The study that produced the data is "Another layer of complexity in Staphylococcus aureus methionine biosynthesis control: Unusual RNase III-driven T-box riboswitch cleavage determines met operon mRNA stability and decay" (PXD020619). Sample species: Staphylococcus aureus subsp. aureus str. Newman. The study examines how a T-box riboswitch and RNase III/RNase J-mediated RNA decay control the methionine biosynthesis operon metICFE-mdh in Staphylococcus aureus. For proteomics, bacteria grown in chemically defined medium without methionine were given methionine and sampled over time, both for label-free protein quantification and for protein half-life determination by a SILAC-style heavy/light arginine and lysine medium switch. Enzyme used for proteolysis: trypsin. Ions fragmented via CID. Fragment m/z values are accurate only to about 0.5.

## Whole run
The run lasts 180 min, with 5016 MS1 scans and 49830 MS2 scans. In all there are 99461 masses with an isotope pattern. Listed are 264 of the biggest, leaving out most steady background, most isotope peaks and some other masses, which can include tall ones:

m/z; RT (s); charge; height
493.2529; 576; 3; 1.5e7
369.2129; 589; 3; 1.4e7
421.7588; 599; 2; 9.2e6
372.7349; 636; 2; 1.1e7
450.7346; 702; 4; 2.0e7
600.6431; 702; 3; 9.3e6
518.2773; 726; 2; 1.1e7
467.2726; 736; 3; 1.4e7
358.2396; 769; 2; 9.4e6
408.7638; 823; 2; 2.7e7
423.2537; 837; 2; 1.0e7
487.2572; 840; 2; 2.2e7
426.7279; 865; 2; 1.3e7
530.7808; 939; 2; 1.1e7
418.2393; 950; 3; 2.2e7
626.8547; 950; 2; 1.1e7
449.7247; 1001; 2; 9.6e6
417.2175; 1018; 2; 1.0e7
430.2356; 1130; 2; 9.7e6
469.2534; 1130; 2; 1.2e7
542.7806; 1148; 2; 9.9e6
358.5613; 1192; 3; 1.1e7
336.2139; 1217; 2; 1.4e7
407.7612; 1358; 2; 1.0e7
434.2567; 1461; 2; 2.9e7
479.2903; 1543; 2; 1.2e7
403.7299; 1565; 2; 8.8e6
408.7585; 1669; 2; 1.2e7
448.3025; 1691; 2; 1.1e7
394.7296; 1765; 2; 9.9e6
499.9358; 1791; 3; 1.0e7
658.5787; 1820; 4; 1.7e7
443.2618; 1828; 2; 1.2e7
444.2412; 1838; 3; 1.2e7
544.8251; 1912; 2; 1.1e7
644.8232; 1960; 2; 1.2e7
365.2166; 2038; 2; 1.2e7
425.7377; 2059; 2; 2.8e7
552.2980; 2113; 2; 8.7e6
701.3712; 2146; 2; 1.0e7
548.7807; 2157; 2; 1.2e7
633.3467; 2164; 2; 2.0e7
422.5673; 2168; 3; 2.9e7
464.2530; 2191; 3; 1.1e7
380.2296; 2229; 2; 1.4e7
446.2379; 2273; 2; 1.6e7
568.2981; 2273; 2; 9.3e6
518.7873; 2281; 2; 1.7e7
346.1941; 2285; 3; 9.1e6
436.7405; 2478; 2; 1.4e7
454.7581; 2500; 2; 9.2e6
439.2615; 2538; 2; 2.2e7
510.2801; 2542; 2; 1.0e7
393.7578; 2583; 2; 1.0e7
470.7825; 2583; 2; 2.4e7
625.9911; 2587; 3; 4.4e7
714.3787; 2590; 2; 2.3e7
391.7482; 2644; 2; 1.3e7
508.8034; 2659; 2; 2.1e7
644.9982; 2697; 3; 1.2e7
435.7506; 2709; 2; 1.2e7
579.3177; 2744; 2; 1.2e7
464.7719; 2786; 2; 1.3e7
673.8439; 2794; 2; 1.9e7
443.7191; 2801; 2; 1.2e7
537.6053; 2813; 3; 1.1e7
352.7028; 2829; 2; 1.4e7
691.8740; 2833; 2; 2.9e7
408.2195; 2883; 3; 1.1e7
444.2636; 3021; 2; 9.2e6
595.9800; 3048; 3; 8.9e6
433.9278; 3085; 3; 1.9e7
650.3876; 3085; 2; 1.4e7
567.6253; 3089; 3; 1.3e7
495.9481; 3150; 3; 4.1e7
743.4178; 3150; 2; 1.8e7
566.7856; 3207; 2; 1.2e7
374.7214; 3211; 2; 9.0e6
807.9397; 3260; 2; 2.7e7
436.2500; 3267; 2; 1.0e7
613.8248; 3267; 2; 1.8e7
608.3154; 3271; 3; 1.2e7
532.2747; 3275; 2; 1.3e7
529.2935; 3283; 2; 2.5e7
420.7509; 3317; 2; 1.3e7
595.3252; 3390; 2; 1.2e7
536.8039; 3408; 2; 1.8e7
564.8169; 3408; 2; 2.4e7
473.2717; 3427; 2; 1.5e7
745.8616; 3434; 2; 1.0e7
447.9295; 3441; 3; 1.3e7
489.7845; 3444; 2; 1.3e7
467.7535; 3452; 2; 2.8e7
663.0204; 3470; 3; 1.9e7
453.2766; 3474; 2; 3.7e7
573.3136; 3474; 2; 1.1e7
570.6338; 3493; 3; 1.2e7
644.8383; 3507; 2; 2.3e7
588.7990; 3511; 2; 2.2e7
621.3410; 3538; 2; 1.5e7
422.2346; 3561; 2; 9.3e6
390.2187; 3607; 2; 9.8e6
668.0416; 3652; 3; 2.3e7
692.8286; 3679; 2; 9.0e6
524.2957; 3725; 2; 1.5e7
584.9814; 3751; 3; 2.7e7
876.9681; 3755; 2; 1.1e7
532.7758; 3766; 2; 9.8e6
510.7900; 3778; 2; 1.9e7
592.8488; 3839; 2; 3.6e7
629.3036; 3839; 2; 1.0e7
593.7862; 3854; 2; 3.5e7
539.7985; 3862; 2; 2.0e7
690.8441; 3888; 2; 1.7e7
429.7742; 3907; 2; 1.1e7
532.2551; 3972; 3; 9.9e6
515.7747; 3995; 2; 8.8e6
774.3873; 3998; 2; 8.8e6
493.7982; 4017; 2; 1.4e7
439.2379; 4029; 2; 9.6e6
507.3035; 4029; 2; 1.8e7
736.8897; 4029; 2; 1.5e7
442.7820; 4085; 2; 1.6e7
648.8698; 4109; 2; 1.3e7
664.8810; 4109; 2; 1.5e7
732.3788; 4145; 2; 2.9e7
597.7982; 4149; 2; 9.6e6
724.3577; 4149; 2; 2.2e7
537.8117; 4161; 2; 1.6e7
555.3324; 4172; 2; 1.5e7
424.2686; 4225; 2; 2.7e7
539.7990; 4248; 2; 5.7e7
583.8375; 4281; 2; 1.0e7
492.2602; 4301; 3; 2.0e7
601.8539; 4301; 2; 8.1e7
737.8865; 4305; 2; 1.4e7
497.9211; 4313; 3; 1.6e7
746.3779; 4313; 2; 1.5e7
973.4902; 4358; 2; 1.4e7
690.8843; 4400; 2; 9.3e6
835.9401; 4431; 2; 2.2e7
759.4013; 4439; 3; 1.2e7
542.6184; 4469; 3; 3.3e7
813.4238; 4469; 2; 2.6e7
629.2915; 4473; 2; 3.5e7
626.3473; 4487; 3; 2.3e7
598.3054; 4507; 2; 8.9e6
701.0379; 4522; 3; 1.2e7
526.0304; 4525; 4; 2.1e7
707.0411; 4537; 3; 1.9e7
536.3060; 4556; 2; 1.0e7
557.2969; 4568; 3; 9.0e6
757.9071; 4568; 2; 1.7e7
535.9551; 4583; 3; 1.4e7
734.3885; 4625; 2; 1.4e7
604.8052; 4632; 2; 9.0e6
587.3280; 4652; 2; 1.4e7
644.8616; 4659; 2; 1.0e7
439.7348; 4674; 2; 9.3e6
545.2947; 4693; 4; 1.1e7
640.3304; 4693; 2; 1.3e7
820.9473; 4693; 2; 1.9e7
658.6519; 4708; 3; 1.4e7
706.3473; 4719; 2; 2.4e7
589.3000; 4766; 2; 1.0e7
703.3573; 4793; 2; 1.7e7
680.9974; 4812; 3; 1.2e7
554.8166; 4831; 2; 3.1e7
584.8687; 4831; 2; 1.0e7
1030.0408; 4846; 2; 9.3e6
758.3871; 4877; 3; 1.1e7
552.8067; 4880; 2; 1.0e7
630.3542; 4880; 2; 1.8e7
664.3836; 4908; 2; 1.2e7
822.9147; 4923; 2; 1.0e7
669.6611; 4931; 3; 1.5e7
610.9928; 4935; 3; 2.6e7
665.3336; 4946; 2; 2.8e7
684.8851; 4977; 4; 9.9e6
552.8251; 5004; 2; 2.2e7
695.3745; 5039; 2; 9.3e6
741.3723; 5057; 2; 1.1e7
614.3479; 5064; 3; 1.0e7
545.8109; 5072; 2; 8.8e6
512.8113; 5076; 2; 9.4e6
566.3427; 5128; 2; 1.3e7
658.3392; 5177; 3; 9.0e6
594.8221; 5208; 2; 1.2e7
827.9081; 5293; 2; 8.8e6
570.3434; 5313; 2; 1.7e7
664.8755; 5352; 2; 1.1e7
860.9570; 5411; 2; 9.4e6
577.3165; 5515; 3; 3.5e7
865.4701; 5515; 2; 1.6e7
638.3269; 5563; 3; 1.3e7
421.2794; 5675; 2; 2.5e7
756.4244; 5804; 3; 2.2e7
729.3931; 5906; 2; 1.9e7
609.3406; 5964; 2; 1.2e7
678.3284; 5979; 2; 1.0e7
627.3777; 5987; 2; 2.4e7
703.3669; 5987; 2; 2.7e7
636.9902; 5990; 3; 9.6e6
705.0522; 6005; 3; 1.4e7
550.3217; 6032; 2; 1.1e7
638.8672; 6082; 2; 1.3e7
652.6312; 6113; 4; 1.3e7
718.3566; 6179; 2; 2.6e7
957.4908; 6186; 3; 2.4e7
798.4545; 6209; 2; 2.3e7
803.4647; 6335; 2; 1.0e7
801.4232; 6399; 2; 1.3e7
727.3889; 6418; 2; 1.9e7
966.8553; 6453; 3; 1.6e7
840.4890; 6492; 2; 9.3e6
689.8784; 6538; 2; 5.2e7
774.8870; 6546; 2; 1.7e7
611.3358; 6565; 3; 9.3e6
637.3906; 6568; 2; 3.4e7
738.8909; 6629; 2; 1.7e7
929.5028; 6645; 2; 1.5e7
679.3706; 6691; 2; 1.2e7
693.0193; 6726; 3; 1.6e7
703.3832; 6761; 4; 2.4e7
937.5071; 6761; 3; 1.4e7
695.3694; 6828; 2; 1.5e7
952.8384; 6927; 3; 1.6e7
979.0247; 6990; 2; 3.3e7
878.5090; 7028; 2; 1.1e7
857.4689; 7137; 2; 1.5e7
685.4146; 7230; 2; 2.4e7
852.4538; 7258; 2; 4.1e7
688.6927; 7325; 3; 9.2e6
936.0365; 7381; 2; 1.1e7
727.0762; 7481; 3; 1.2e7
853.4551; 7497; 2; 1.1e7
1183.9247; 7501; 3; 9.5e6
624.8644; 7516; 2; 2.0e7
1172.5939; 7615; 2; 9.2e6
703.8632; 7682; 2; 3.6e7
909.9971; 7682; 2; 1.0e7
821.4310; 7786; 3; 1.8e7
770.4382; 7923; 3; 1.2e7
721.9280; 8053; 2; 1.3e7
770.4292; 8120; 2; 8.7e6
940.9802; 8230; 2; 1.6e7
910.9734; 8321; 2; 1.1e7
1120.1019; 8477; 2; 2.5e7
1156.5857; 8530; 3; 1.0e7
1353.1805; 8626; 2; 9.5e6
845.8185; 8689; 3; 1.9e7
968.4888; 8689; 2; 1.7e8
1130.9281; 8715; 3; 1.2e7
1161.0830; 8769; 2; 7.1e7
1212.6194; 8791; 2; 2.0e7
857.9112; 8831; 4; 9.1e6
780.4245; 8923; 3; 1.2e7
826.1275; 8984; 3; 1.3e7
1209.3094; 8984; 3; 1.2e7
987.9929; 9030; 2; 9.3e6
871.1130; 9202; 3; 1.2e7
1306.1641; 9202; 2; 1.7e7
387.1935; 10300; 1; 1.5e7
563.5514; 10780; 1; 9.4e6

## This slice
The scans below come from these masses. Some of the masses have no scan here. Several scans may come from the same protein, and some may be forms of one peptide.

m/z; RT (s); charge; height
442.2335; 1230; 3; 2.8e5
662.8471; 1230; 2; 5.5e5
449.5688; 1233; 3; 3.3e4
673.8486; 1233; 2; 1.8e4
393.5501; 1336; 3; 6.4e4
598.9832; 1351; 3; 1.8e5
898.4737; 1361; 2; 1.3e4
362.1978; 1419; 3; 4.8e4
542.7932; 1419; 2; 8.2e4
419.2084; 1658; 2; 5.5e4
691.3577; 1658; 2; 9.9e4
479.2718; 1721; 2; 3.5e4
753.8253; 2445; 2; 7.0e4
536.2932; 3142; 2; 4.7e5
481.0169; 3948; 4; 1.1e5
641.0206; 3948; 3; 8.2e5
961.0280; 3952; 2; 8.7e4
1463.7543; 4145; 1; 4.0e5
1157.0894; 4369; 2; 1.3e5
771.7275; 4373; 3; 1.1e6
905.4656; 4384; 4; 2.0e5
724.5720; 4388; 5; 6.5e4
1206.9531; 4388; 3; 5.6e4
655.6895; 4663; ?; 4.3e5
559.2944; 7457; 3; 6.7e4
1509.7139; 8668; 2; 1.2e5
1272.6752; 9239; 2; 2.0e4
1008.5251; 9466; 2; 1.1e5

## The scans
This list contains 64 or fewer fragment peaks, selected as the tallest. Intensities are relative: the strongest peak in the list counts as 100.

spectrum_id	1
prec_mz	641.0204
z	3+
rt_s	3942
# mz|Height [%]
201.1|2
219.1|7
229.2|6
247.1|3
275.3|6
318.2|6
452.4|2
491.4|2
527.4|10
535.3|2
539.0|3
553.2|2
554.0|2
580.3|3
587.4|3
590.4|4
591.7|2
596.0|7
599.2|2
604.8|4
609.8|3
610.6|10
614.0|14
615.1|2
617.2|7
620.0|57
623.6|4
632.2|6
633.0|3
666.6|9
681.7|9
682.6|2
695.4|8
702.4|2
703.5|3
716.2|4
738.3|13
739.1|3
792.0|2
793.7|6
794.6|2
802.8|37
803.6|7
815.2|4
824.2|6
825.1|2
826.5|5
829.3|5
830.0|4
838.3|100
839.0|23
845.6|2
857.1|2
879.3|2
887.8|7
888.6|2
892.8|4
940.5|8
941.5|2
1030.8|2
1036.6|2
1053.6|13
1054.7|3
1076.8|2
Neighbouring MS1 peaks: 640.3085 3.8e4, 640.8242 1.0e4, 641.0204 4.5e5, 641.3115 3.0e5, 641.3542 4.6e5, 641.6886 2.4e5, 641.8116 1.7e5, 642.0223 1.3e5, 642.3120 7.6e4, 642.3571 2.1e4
Call: M[Oxidation]VAELERPYILVTDKK
How sure: confident
Fragment ions:
275.3,y2+
491.4,y4+
590.4,y5+
703.5,y6+
539.0,y9++
617.2,y10++
681.7,y11++
738.3,y12++
802.8,y13++
838.3,y14++
247.1,b2+
318.2,b3+
845.6,b7+
609.8,b10++
666.6,b11++
219.1,a2+

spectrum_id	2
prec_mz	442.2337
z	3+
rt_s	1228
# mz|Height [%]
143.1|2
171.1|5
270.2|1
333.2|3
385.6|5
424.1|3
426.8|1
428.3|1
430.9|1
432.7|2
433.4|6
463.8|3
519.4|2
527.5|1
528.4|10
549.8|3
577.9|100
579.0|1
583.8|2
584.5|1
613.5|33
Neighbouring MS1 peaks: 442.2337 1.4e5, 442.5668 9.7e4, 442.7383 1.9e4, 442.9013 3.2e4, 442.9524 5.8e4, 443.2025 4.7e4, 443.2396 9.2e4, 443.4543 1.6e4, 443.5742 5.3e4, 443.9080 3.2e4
Call: VAVEALHENSQK
How sure: confident
Fragment ions:
463.8,y8++
528.4,y9++
577.9,y10++
385.6,y10+++
613.5,y11++
171.1,b2+
519.4,y9-H2O++
143.1,a2+

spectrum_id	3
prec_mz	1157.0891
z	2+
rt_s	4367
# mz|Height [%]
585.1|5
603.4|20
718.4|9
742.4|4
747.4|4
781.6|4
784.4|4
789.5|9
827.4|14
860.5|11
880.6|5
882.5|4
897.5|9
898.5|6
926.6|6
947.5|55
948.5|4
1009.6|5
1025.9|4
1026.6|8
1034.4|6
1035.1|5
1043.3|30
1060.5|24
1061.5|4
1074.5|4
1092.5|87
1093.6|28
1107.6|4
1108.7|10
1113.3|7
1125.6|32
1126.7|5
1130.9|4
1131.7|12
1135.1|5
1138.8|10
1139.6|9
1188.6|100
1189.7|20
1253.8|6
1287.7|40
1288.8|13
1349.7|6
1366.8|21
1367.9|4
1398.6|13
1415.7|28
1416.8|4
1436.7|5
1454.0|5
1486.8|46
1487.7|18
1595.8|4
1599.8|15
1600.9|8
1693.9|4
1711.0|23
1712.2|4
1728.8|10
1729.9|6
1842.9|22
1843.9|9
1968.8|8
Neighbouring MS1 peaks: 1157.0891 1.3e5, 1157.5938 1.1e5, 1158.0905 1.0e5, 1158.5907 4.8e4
Call: VENKNEIAQVGAISAADEEIGR
How sure: confident
Fragment ions:
603.4,y5+
718.4,y6+
789.5,y7+
860.5,y8+
947.5,y9+
1060.5,y10+
1131.7,y11+
1188.6,y12+
1287.7,y13+
1415.7,y14+
1486.8,y15+
1599.8,y16+
1728.8,y17+
1842.9,y18+
1043.3,y20++
827.4,b7+
898.5,b8+
1026.6,b9+
1125.6,b10+
1253.8,b12+
1366.8,b13+
1454.0,b14+
1595.8,b16+
1711.0,b17+
880.6,b8-H2O+
1009.6,b9-NH3+
1108.7,b10-NH3+
1349.7,b13-NH3+
1436.7,b14-NH3+
1693.9,b17-NH3+
948.5,y9+ M+1
1061.5,y10+ M+1
1126.7,b10+ M+1
1189.7,y12+ M+1
1288.8,y13+ M+1
1367.9,b13+ M+1
1416.8,y14+ M+1
1487.7,y15+ M+1
1600.9,y16+ M+1
1729.9,y17+ M+1
1843.9,y18+ M+1

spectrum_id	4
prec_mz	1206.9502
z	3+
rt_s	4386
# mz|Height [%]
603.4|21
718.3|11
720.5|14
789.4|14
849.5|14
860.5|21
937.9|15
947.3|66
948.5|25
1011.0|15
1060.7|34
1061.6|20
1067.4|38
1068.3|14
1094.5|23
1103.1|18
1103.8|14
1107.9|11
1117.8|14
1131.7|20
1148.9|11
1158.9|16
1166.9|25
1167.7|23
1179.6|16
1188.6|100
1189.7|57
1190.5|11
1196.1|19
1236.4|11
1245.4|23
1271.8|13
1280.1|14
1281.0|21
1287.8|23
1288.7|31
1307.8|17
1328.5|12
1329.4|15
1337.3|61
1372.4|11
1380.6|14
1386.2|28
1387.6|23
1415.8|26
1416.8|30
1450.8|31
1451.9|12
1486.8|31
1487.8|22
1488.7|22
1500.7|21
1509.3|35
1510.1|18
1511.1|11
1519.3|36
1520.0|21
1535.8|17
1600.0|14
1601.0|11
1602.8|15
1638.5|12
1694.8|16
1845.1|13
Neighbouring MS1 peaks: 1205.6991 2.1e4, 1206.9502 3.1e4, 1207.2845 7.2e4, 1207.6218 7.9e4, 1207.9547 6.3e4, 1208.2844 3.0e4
Compared with scan 3, this peptide measures about 1305.67 Da heavier. The peaks in common include that scan's y8+, y10+, y11+, y12+, y13+, y14+, y15+ and y16+.
Call: VAVEALHENSQKVENKNEIAQVGAISAADEEIGR
How sure: confident
Fragment ions:
603.4,y5+
718.3,y6+
789.4,y7+
860.5,y8+
1060.7,y10+
1131.7,y11+
1188.6,y12+
1287.8,y13+
1415.8,y14+
1486.8,y15+
1600.0,y16+
1107.9,y21++
1386.2,y26++
720.5,b7+
849.5,b8+
1067.4,b19++
1166.9,b21++
1280.1,b24++
1380.6,b26++
1694.8,b32++
1288.7,b12-H2O+
1061.6,y10+ M+1
1189.7,y12+ M+1
1487.8,y15+ M+1
1601.0,y16+ M+1

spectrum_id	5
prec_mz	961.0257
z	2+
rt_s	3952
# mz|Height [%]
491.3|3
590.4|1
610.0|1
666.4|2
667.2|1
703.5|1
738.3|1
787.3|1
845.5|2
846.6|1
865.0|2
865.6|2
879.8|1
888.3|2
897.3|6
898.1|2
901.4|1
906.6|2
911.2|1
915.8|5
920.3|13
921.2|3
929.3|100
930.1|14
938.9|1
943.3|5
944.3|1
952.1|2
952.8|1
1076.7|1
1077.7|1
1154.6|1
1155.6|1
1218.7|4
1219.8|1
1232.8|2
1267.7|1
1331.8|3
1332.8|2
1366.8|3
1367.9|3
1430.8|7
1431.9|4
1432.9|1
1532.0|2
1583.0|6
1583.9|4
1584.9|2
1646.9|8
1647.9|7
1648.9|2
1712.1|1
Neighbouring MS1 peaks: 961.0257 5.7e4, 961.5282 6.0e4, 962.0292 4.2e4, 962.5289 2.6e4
Same neutral mass as scan 1, in a different charge state and at about the same time. The peaks in common include scan 1's y4+, y5+ and y6+.
Call: M[Oxidation]VAELERPYILVTDKK
How sure: fairly confident
Fragment ions:
491.3,y4+
590.4,y5+
703.5,y6+
1232.8,y10+
1218.7,b10+
1331.8,b11+
1430.8,b12+
1532.0,b13+
1646.9,b14+
952.1,prec-H2O++
1219.8,b10+ M+1
1332.8,b11+ M+1
1431.9,b12+ M+1
1647.9,b14+ M+1

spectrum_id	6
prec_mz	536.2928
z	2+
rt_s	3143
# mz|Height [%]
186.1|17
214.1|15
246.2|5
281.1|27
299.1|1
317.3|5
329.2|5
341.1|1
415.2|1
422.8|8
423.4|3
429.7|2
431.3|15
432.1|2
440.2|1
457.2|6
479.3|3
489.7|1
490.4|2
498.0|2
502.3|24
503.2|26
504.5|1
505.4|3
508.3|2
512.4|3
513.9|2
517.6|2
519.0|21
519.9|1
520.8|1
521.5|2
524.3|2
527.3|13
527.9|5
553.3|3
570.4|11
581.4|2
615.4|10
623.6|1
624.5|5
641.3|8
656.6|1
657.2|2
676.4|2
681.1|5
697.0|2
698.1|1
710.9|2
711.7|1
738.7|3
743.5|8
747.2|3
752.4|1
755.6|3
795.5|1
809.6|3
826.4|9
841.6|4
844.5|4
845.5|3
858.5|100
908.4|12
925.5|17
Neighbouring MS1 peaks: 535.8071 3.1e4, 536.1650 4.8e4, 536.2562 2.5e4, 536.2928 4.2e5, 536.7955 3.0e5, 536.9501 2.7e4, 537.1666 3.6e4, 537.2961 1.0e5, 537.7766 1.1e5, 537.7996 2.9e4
Call: [Carbamidomethyl]-GVDQLANAVK
How sure: leaning
Fragment ions:
246.2,y2+
317.3,y3+
431.3,y4+
502.3,y5+
615.4,y6+
743.5,y7+
858.5,y8+
479.3,y9++
214.1,b2+
329.2,b3+
457.2,b4+
570.4,b5+
641.3,b6+
826.4,b8+
925.5,b9+
841.6,y8-NH3+
553.3,b5-NH3+
186.1,a2+
527.3,prec-H2O++
432.1,y4+ M+1

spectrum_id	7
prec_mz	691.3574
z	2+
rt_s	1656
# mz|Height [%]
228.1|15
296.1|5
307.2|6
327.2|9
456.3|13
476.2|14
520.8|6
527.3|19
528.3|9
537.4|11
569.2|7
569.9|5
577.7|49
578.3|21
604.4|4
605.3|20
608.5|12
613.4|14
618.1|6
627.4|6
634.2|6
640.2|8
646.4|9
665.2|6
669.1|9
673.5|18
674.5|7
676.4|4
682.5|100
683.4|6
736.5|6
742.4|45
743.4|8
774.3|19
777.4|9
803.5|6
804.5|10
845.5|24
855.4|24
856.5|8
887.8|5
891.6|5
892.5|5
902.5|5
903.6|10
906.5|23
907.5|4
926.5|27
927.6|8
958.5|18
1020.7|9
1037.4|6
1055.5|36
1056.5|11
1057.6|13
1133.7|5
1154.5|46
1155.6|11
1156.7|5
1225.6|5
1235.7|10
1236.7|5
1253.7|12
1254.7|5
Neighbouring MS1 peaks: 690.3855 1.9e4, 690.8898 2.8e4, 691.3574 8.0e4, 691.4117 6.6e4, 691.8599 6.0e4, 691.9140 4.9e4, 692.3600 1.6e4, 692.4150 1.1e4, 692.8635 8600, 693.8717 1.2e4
Against scan 2, the neutral mass is about 57.02 Da heavier. Shared peaks include that scan's y10++ and y11++. Shifted by that mass: that scan's b2+ to 228.1.
Call: [Carbamidomethyl]-VAVEALHENSQK
How sure: fairly confident
Fragment ions:
476.2,y4+
605.3,y5+
742.4,y6+
855.4,y7+
926.5,y8+
1055.5,y9+
1154.5,y10+
577.7,y10++
1225.6,y11+
613.4,y11++
228.1,b2+
327.2,b3+
456.3,b4+
527.3,b5+
640.2,b6+
777.4,b7+
906.5,b8+
1235.7,b11+
1037.4,y9-H2O+
604.4,y11-H2O++
682.5,prec-H2O++
743.4,y6+ M+1
856.5,y7+ M+1
907.5,b8+ M+1
927.6,y8+ M+1
1056.5,y9+ M+1
1155.6,y10+ M+1
1236.7,b11+ M+1

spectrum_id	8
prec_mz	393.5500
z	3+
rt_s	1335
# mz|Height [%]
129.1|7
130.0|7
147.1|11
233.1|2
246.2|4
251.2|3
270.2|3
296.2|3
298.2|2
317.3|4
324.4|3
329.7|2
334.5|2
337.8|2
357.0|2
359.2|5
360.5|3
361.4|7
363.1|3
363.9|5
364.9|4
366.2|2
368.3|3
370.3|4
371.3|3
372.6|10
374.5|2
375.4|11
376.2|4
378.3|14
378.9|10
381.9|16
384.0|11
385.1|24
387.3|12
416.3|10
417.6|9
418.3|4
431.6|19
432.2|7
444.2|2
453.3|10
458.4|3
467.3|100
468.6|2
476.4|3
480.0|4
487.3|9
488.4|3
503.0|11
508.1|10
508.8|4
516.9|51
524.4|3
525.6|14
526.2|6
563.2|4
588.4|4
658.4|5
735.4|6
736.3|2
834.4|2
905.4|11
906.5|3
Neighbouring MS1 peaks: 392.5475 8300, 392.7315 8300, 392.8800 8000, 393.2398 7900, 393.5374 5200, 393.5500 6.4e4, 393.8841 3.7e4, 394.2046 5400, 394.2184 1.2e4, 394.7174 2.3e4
Call: M[Oxidation]RGT[Dehydrated]FTAVAVK
How sure: fairly confident
Fragment ions:
147.1,y1+
246.2,y2+
317.3,y3+
416.3,y4+
487.3,y5+
588.4,y6+
735.4,y7+
368.3,y7++
444.2,b4+
296.2,b5++
381.9,b7++
431.6,b8++
467.3,b9++
488.4,y5+ M+1
736.3,y7+ M+1

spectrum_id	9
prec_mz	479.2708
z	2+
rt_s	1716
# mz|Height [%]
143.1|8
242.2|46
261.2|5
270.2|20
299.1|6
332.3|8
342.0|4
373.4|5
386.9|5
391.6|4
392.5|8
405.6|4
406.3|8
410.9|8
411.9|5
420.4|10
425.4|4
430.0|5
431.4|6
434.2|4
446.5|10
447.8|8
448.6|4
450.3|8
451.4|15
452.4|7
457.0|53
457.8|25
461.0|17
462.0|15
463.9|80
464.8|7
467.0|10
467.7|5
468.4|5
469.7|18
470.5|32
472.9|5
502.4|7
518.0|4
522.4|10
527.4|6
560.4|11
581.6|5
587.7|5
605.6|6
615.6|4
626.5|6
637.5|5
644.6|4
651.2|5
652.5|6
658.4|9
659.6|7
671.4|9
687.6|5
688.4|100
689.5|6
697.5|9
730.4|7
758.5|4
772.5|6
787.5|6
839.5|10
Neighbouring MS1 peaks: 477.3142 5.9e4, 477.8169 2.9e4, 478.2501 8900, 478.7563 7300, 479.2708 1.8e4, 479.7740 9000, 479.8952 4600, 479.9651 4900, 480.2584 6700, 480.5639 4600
Call: [Carbamidomethyl]-LVQEVANK
How sure: leaning
Fragment ions:
261.2,y2+
332.3,y3+
560.4,y5+
688.4,y6+
787.5,y7+
270.2,b2+
527.4,b4+
626.5,b5+
697.5,b6+
671.4,y6-NH3+
143.1,a1+
242.2,a2+
470.5,prec-H2O++
689.5,y6+ M+1

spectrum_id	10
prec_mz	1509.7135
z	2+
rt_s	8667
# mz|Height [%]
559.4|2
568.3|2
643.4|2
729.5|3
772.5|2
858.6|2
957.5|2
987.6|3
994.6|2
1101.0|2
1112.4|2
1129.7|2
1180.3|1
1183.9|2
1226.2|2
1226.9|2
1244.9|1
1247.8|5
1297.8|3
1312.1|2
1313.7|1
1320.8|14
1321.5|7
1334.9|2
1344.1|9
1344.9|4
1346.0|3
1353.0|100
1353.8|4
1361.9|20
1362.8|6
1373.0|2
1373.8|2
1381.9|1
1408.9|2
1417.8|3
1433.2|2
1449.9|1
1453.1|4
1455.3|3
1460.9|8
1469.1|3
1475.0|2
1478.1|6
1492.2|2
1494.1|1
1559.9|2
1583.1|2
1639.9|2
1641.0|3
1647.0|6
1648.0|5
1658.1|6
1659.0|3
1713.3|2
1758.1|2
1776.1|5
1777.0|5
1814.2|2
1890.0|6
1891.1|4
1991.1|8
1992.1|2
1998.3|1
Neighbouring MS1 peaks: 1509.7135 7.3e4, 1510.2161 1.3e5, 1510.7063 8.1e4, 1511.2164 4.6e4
Call: NAEPGVGFNAATNEWVNM[Oxidation]LEEGIVDPTK
How sure: confident
Fragment ions:
559.4,y5+
729.5,y7+
987.6,y9+
1247.8,y11+
1361.9,y12+
1460.9,y13+
1647.0,y14+
1776.1,y15+
1890.0,y16+
1991.1,y17+
1353.0,y25++
1453.1,y27++
568.3,b6+
772.5,b8+
1129.7,b12+
1373.0,b14+
1658.1,b16+
1758.1,y15-H2O+
1344.1,y25-H2O++
1639.9,b16-H2O+
1641.0,b16-NH3+
1362.8,y12+ M+1
1373.8,b14+ M+1
1648.0,y14+ M+1
1659.0,b16+ M+1
1777.0,y15+ M+1
1992.1,y17+ M+1

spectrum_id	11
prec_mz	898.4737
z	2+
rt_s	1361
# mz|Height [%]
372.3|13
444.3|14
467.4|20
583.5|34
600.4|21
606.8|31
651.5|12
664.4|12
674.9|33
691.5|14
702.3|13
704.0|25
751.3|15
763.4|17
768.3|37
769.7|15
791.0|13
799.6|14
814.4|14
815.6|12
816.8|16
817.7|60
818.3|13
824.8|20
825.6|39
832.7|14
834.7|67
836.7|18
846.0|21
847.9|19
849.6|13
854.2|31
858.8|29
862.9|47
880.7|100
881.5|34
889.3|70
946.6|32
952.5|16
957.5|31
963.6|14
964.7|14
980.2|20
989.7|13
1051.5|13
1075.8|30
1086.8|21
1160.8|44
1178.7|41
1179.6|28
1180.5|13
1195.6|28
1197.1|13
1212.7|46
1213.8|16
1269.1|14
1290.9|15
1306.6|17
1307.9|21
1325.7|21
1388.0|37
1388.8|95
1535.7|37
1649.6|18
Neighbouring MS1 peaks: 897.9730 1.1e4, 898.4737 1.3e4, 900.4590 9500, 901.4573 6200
Call: VAVEALHENSQKVENK with an M+1 precursor
How sure: confident
Fragment ions:
946.6,y8+
1075.8,y9+
1212.7,y10+
606.8,y10++
1325.7,y11+
583.5,b6+
849.6,b8+
963.6,b9+
1178.7,b11+
372.3,y3-H2O+
600.4,y5-NH3+
1160.8,b11-H2O+
1388.8,b13-NH3+
889.3,prec-H2O++
1179.6,b11+ M+1
1213.8,y10+ M+1

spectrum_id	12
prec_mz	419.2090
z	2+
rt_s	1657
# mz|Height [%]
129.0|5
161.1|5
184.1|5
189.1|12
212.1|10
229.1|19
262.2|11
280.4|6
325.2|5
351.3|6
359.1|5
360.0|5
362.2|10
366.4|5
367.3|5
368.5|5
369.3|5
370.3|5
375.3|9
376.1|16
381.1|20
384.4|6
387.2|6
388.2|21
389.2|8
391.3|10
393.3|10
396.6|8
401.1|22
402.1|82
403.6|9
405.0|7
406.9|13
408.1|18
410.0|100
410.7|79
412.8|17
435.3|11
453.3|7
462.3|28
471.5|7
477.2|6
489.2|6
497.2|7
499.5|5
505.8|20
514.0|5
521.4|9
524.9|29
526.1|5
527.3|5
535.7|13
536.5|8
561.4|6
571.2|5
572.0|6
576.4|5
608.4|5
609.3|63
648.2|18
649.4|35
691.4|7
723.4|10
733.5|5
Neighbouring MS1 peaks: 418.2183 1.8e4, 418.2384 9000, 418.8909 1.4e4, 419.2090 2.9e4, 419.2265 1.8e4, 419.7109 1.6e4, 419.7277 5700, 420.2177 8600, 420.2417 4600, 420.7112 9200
Call: NNFSLDK
How sure: confident
Fragment ions:
262.2,y2+
375.3,y3+
462.3,y4+
609.3,y5+
723.4,y6+
362.2,y6++
229.1,b2+
376.1,b3+
576.4,b5+
691.4,b6+
212.1,b2-NH3+
359.1,b3-NH3+
410.0,prec-H2O++

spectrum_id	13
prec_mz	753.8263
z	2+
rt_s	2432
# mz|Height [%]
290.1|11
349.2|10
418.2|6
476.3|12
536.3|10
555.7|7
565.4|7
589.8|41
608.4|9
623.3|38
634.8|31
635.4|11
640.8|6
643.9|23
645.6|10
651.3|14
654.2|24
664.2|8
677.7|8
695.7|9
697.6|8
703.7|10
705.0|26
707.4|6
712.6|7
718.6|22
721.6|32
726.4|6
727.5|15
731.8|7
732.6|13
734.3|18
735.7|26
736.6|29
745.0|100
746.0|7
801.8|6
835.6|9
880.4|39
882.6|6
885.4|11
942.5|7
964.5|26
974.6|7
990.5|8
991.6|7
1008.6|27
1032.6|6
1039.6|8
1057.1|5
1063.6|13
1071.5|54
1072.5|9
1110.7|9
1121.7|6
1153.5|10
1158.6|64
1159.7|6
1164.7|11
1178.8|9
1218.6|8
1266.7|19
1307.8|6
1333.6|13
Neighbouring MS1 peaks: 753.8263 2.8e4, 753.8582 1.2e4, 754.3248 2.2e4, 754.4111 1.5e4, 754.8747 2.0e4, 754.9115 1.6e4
Call: GYQSPYM[Oxidation]VTDSDK
How sure: confident
Fragment ions:
565.4,y5+
664.2,y6+
974.6,y8+
1071.5,y9+
536.3,y9++
1158.6,y10+
643.9,y11++
942.5,b8+
418.2,b4-H2O+
349.2,y3+ or b3+
745.0,prec-H2O++
1072.5,y9+ M+1
1159.7,y10+ M+1

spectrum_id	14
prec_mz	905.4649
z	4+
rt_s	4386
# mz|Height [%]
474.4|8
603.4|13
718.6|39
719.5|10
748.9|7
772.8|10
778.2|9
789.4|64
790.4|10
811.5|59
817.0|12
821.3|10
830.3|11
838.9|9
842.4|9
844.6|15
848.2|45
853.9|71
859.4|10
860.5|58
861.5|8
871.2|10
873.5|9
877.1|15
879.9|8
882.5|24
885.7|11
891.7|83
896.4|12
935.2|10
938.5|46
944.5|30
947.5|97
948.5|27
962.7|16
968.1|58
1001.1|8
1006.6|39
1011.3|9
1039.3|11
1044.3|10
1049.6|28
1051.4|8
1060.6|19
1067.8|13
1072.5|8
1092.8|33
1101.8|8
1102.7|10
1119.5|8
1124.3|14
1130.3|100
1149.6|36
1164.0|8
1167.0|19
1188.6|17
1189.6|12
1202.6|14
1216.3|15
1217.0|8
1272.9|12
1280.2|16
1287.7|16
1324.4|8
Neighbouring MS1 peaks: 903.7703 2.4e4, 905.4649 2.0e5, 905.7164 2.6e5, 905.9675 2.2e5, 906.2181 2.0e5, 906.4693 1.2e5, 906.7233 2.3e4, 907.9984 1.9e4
The same neutral mass as scan 4, in a different charge state and at about the same time. Shared peaks include scan 4's b24++, y5+, y6+, y7+, y8+, y10+, y12+ and y13+.
Call: VAVEALHENSQKVENKNEIAQVGAISAADEEIGR
How sure: fairly confident
Fragment ions:
603.4,y5+
718.6,y6+
789.4,y7+
860.5,y8+
947.5,y9+
1060.6,y10+
1188.6,y12+
1287.7,y13+
1102.7,b20++
1216.3,b22++
811.5,b22+++
1280.2,b24++
853.9,b24+++
891.7,b25+++
944.5,b27+++
968.1,b28+++
1130.3,b32+++
719.5,y6+ M+1
790.4,y7+ M+1
861.5,y8+ M+1
948.5,y9+ M+1
1189.6,y12+ M+1

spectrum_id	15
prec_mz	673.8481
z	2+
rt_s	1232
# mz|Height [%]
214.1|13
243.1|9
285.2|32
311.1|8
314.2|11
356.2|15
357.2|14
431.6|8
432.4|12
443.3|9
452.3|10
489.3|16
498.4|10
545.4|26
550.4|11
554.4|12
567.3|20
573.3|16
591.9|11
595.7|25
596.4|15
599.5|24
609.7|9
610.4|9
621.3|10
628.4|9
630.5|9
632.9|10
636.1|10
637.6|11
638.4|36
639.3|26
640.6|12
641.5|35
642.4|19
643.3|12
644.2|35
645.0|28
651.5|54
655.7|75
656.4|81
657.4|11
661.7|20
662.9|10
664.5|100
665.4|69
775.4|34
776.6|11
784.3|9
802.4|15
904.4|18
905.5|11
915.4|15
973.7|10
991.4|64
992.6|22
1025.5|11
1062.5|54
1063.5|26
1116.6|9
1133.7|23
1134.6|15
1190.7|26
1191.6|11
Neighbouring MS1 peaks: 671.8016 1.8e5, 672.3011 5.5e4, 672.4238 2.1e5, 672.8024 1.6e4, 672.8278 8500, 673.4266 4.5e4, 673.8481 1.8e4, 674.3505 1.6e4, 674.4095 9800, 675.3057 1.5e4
Call: [Carbamidomethyl]-VGAASETELKER
How sure: fairly confident
Fragment ions:
432.4,y3+
545.4,y4+
775.4,y6+
904.4,y7+
991.4,y8+
1062.5,y9+
1133.7,y10+
567.3,y10++
1190.7,y11+
214.1,b2+
285.2,b3+
356.2,b4+
443.3,b5+
802.4,b8+
915.4,b9+
1116.6,y10-NH3+
554.4,b6-H2O+
784.3,b8-H2O+
1025.5,b10-H2O+
664.5,prec-H2O++
776.6,y6+ M+1
905.5,y7+ M+1
992.6,y8+ M+1
1063.5,y9+ M+1
1134.6,y10+ M+1
1191.6,y11+ M+1

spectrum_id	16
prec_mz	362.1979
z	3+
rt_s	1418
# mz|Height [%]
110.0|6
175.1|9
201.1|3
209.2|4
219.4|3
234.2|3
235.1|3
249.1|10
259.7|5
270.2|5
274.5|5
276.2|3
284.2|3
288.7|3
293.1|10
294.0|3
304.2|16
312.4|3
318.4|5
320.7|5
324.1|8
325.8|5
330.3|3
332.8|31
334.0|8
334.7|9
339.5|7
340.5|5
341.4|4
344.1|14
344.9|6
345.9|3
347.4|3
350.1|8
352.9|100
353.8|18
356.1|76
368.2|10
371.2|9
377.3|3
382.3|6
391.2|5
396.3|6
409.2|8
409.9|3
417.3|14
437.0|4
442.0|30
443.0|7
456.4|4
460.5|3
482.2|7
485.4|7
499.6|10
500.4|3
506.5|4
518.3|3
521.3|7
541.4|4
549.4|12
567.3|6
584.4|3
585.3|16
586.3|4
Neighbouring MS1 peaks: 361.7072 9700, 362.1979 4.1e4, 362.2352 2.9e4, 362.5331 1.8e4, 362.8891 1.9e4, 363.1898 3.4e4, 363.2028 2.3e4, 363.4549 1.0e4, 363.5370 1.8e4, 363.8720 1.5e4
Call: FKGAYTIER
How sure: confident
Fragment ions:
175.1,y1+
304.2,y2+
417.3,y3+
518.3,y4+
276.2,b2+
567.3,b5+
334.7,b6++
356.1,prec-H2O+++

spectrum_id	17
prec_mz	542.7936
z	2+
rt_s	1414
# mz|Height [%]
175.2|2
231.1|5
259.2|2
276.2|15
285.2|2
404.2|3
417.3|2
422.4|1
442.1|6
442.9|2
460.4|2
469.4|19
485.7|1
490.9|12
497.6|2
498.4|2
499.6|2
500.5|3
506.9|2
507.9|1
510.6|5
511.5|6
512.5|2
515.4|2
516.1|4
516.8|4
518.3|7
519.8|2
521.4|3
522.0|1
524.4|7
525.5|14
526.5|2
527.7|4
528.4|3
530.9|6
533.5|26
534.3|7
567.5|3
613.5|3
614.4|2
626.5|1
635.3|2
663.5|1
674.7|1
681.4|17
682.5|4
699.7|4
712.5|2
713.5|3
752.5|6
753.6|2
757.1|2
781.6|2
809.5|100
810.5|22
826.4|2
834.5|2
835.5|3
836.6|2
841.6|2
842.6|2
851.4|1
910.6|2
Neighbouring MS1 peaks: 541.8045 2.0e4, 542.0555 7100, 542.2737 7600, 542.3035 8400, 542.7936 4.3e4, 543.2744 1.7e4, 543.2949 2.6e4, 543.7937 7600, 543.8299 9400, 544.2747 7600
Same neutral mass as scan 16, at another charge and at about the same time. Shared peaks include scan 16's b2+, y3+ and y4+.
Call: FKGAYTIER
How sure: confident
Fragment ions:
417.3,y3+
518.3,y4+
681.4,y5+
752.5,y6+
809.5,y7+
469.4,y8++
276.2,b2+
404.2,b4+
910.6,b8+
533.5,prec-H2O++
682.5,y5+ M+1
753.6,y6+ M+1
810.5,y7+ M+1

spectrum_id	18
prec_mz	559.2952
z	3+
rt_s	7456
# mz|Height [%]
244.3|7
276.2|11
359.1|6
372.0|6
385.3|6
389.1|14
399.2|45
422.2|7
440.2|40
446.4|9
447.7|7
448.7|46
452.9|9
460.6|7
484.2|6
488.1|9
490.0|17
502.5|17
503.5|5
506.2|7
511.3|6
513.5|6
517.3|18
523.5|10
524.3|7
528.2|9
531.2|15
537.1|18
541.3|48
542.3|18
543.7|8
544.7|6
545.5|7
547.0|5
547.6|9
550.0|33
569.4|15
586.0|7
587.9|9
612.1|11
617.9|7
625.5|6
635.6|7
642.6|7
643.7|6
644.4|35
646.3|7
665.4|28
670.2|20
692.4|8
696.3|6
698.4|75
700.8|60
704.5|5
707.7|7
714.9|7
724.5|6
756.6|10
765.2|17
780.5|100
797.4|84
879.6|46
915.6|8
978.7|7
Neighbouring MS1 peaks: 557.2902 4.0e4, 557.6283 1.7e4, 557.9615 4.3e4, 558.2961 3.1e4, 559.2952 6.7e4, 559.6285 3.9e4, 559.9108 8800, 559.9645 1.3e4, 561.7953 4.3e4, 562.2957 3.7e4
Call: HNIGFEVVDYILEK
How sure: confident
Fragment ions:
276.2,y2+
389.1,y3+
665.4,y5+
780.5,y6+
879.6,y7+
440.2,y7++
978.7,y8+
490.0,y8++
422.2,b4+
569.4,b5+
698.4,b6+
797.4,b7+
399.2,b7++
448.7,b8++
506.2,b9++
587.9,b10++
644.4,b11++
700.8,b12++
756.6,b13-H2O++
541.3,a5+

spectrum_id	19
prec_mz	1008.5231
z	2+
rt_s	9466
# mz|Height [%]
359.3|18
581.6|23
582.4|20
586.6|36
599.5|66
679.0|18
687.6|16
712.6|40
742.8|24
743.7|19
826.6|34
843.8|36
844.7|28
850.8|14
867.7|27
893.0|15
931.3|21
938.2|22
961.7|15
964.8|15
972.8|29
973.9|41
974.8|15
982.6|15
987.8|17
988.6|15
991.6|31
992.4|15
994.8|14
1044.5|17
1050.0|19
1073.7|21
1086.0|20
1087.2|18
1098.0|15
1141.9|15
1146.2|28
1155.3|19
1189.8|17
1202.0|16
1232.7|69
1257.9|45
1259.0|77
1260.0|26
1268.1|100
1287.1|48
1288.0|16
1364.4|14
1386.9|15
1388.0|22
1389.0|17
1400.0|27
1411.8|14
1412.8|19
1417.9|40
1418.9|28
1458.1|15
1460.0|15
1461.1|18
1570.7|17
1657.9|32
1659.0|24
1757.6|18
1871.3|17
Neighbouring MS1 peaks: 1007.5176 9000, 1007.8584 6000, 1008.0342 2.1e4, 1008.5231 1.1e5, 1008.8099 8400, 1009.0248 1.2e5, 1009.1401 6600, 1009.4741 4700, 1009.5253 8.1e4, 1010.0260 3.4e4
Call: unknown

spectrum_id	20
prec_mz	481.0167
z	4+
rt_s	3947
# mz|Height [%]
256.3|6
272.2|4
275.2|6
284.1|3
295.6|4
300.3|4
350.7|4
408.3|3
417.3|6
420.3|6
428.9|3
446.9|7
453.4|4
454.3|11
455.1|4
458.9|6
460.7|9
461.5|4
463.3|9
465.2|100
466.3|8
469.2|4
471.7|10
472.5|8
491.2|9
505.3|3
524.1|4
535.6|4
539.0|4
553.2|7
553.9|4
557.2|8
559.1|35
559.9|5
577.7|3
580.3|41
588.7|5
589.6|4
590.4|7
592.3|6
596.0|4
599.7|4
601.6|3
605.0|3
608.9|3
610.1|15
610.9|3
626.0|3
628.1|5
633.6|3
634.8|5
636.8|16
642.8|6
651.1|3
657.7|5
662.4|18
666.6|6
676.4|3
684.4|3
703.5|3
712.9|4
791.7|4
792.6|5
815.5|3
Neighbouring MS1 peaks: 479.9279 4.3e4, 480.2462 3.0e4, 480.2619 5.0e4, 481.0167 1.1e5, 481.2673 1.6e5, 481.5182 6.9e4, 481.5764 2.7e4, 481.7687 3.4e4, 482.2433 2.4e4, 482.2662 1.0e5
Same neutral mass as scan 1, in a different charge state and at about the same time. The peaks in common include that scan's b10++, y2+, y4+ and y5+.
Call: M[Oxidation]VAELERPYILVTDKK
How sure: confident
Fragment ions:
275.2,y2+
491.2,y4+
590.4,y5+
559.1,y14+++
471.7,b8++
610.1,b10++

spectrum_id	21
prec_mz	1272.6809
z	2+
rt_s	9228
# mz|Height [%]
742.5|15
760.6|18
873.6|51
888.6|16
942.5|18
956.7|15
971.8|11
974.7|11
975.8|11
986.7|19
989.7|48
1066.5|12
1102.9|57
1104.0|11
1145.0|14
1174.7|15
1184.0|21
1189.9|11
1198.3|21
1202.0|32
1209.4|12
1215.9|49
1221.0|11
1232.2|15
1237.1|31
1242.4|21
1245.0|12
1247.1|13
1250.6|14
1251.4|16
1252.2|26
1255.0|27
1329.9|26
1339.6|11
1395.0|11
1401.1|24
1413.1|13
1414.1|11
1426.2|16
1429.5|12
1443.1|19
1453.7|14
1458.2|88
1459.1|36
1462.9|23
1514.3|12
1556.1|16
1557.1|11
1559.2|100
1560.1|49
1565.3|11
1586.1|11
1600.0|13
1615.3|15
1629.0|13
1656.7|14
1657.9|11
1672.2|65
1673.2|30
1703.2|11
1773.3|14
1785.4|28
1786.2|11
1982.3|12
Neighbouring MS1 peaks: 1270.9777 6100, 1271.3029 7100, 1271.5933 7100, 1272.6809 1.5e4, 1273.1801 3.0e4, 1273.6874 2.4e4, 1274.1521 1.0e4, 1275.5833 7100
Call: AM[Oxidation]LEDLAILTGAQVITDDLGLDLK
How sure: fairly confident
Fragment ions:
888.6,y8+
989.7,y9+
1102.9,y10+
1202.0,y11+
1329.9,y12+
1401.1,y13+
1458.2,y14+
1559.2,y15+
1672.2,y16+
1785.4,y17+
760.6,b7+
873.6,b8+
986.7,b9+
1145.0,b11+
1215.9,b12+
1443.1,b14+
1556.1,b15+
971.8,y9-H2O+
1184.0,y11-H2O+
1982.3,b19-H2O+
1104.0,y10+ M+1
1459.1,y14+ M+1
1557.1,b15+ M+1
1560.1,y15+ M+1
1673.2,y16+ M+1
1786.2,y17+ M+1

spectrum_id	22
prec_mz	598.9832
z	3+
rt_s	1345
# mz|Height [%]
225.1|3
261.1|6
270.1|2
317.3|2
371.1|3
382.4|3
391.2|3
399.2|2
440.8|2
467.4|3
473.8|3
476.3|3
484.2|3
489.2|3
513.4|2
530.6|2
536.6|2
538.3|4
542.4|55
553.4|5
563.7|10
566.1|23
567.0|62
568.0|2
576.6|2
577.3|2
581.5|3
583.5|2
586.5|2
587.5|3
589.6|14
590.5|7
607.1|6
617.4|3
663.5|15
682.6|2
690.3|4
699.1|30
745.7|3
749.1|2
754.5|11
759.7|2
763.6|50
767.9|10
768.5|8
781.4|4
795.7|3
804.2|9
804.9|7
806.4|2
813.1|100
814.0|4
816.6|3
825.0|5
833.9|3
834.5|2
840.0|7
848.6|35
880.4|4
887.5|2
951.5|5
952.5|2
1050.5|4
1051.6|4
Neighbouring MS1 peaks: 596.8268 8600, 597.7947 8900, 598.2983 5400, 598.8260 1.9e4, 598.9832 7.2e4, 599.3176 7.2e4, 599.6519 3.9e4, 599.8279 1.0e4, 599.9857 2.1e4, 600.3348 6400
Compared with scan 2, the neutral mass is about 470.25 Da heavier. Moved by the same mass, divided by the ion's charge: that scan's y8++ to 699.1 (y12++ here), y9++ to 763.6 (y13++ here), y10++ to 813.1 (y14++ here), y10+++ to 542.4 (y14+++ here), y11++ to 848.6 (y15++ here).
Call: VAVEALHENSQKVENK
How sure: confident
Fragment ions:
261.1,y2+
489.2,y4+
617.4,y5+
538.3,y9++
663.5,y11++
699.1,y12++
763.6,y13++
813.1,y14++
542.4,y14+++
848.6,y15++
566.1,y15+++
270.1,b3+
399.2,b4+
583.5,b6+
1050.5,b10+
589.6,b11++
767.9,b14++
825.0,b15++
754.5,y13-H2O++
804.2,y14-H2O++

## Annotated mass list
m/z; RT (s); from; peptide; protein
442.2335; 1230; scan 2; VAVEALHENSQK; groEL
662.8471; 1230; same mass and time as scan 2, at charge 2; VAVEALHENSQK; groEL
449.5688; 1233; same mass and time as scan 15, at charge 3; [Carbamidomethyl]-VGAASETELKER; groEL
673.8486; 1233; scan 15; [Carbamidomethyl]-VGAASETELKER; groEL
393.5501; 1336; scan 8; M[Oxidation]RGT[Dehydrated]FTAVAVK; groEL
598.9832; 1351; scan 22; VAVEALHENSQKVENK; groEL
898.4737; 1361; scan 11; VAVEALHENSQKVENK with an M+1 precursor; groEL
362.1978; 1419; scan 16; FKGAYTIER; pth
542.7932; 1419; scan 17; FKGAYTIER; pth
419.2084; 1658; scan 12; NNFSLDK; pth
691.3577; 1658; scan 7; [Carbamidomethyl]-VAVEALHENSQK; groEL
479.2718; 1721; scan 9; [Carbamidomethyl]-LVQEVANK (uncertain); groEL, if the peptide is right
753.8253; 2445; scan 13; GYQSPYM[Oxidation]VTDSDK; groEL
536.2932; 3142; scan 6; [Carbamidomethyl]-GVDQLANAVK (uncertain); groEL, if the peptide is right
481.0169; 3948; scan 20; M[Oxidation]VAELERPYILVTDKK; groEL
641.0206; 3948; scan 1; M[Oxidation]VAELERPYILVTDKK; groEL
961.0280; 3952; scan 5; M[Oxidation]VAELERPYILVTDKK; groEL
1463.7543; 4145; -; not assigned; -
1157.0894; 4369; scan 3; VENKNEIAQVGAISAADEEIGR; groEL
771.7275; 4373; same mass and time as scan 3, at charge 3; VENKNEIAQVGAISAADEEIGR; groEL
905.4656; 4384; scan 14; VAVEALHENSQKVENKNEIAQVGAISAADEEIGR; groEL
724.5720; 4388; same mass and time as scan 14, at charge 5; VAVEALHENSQKVENKNEIAQVGAISAADEEIGR; groEL
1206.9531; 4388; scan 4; VAVEALHENSQKVENKNEIAQVGAISAADEEIGR; groEL
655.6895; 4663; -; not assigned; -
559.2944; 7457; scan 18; HNIGFEVVDYILEK; pth
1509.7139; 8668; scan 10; NAEPGVGFNAATNEWVNM[Oxidation]LEEGIVDPTK; groEL
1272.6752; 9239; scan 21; AM[Oxidation]LEDLAILTGAQVITDDLGLDLK; groEL
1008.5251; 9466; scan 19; not assigned; -

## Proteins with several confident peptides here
- Scans 1, 2, 3, 4, 5, 7, 8, 10, 11, 13, 14, 15, 20, 21 and 22: 10 peptides of Chaperonin GroEL (groEL, A6QIM7). These scans cover residues 125-158, 196-224, 265-275, 285-308, 379-390 and 468-495 of its 538 residues. Scans 6 and 9 may belong here too.
- Scans 12, 16, 17 and 18: 3 peptides of Peptidyl-tRNA hydrolase (pth, A6QEF5). These scans cover residues 19-39 and 42-50 of its 190 residues.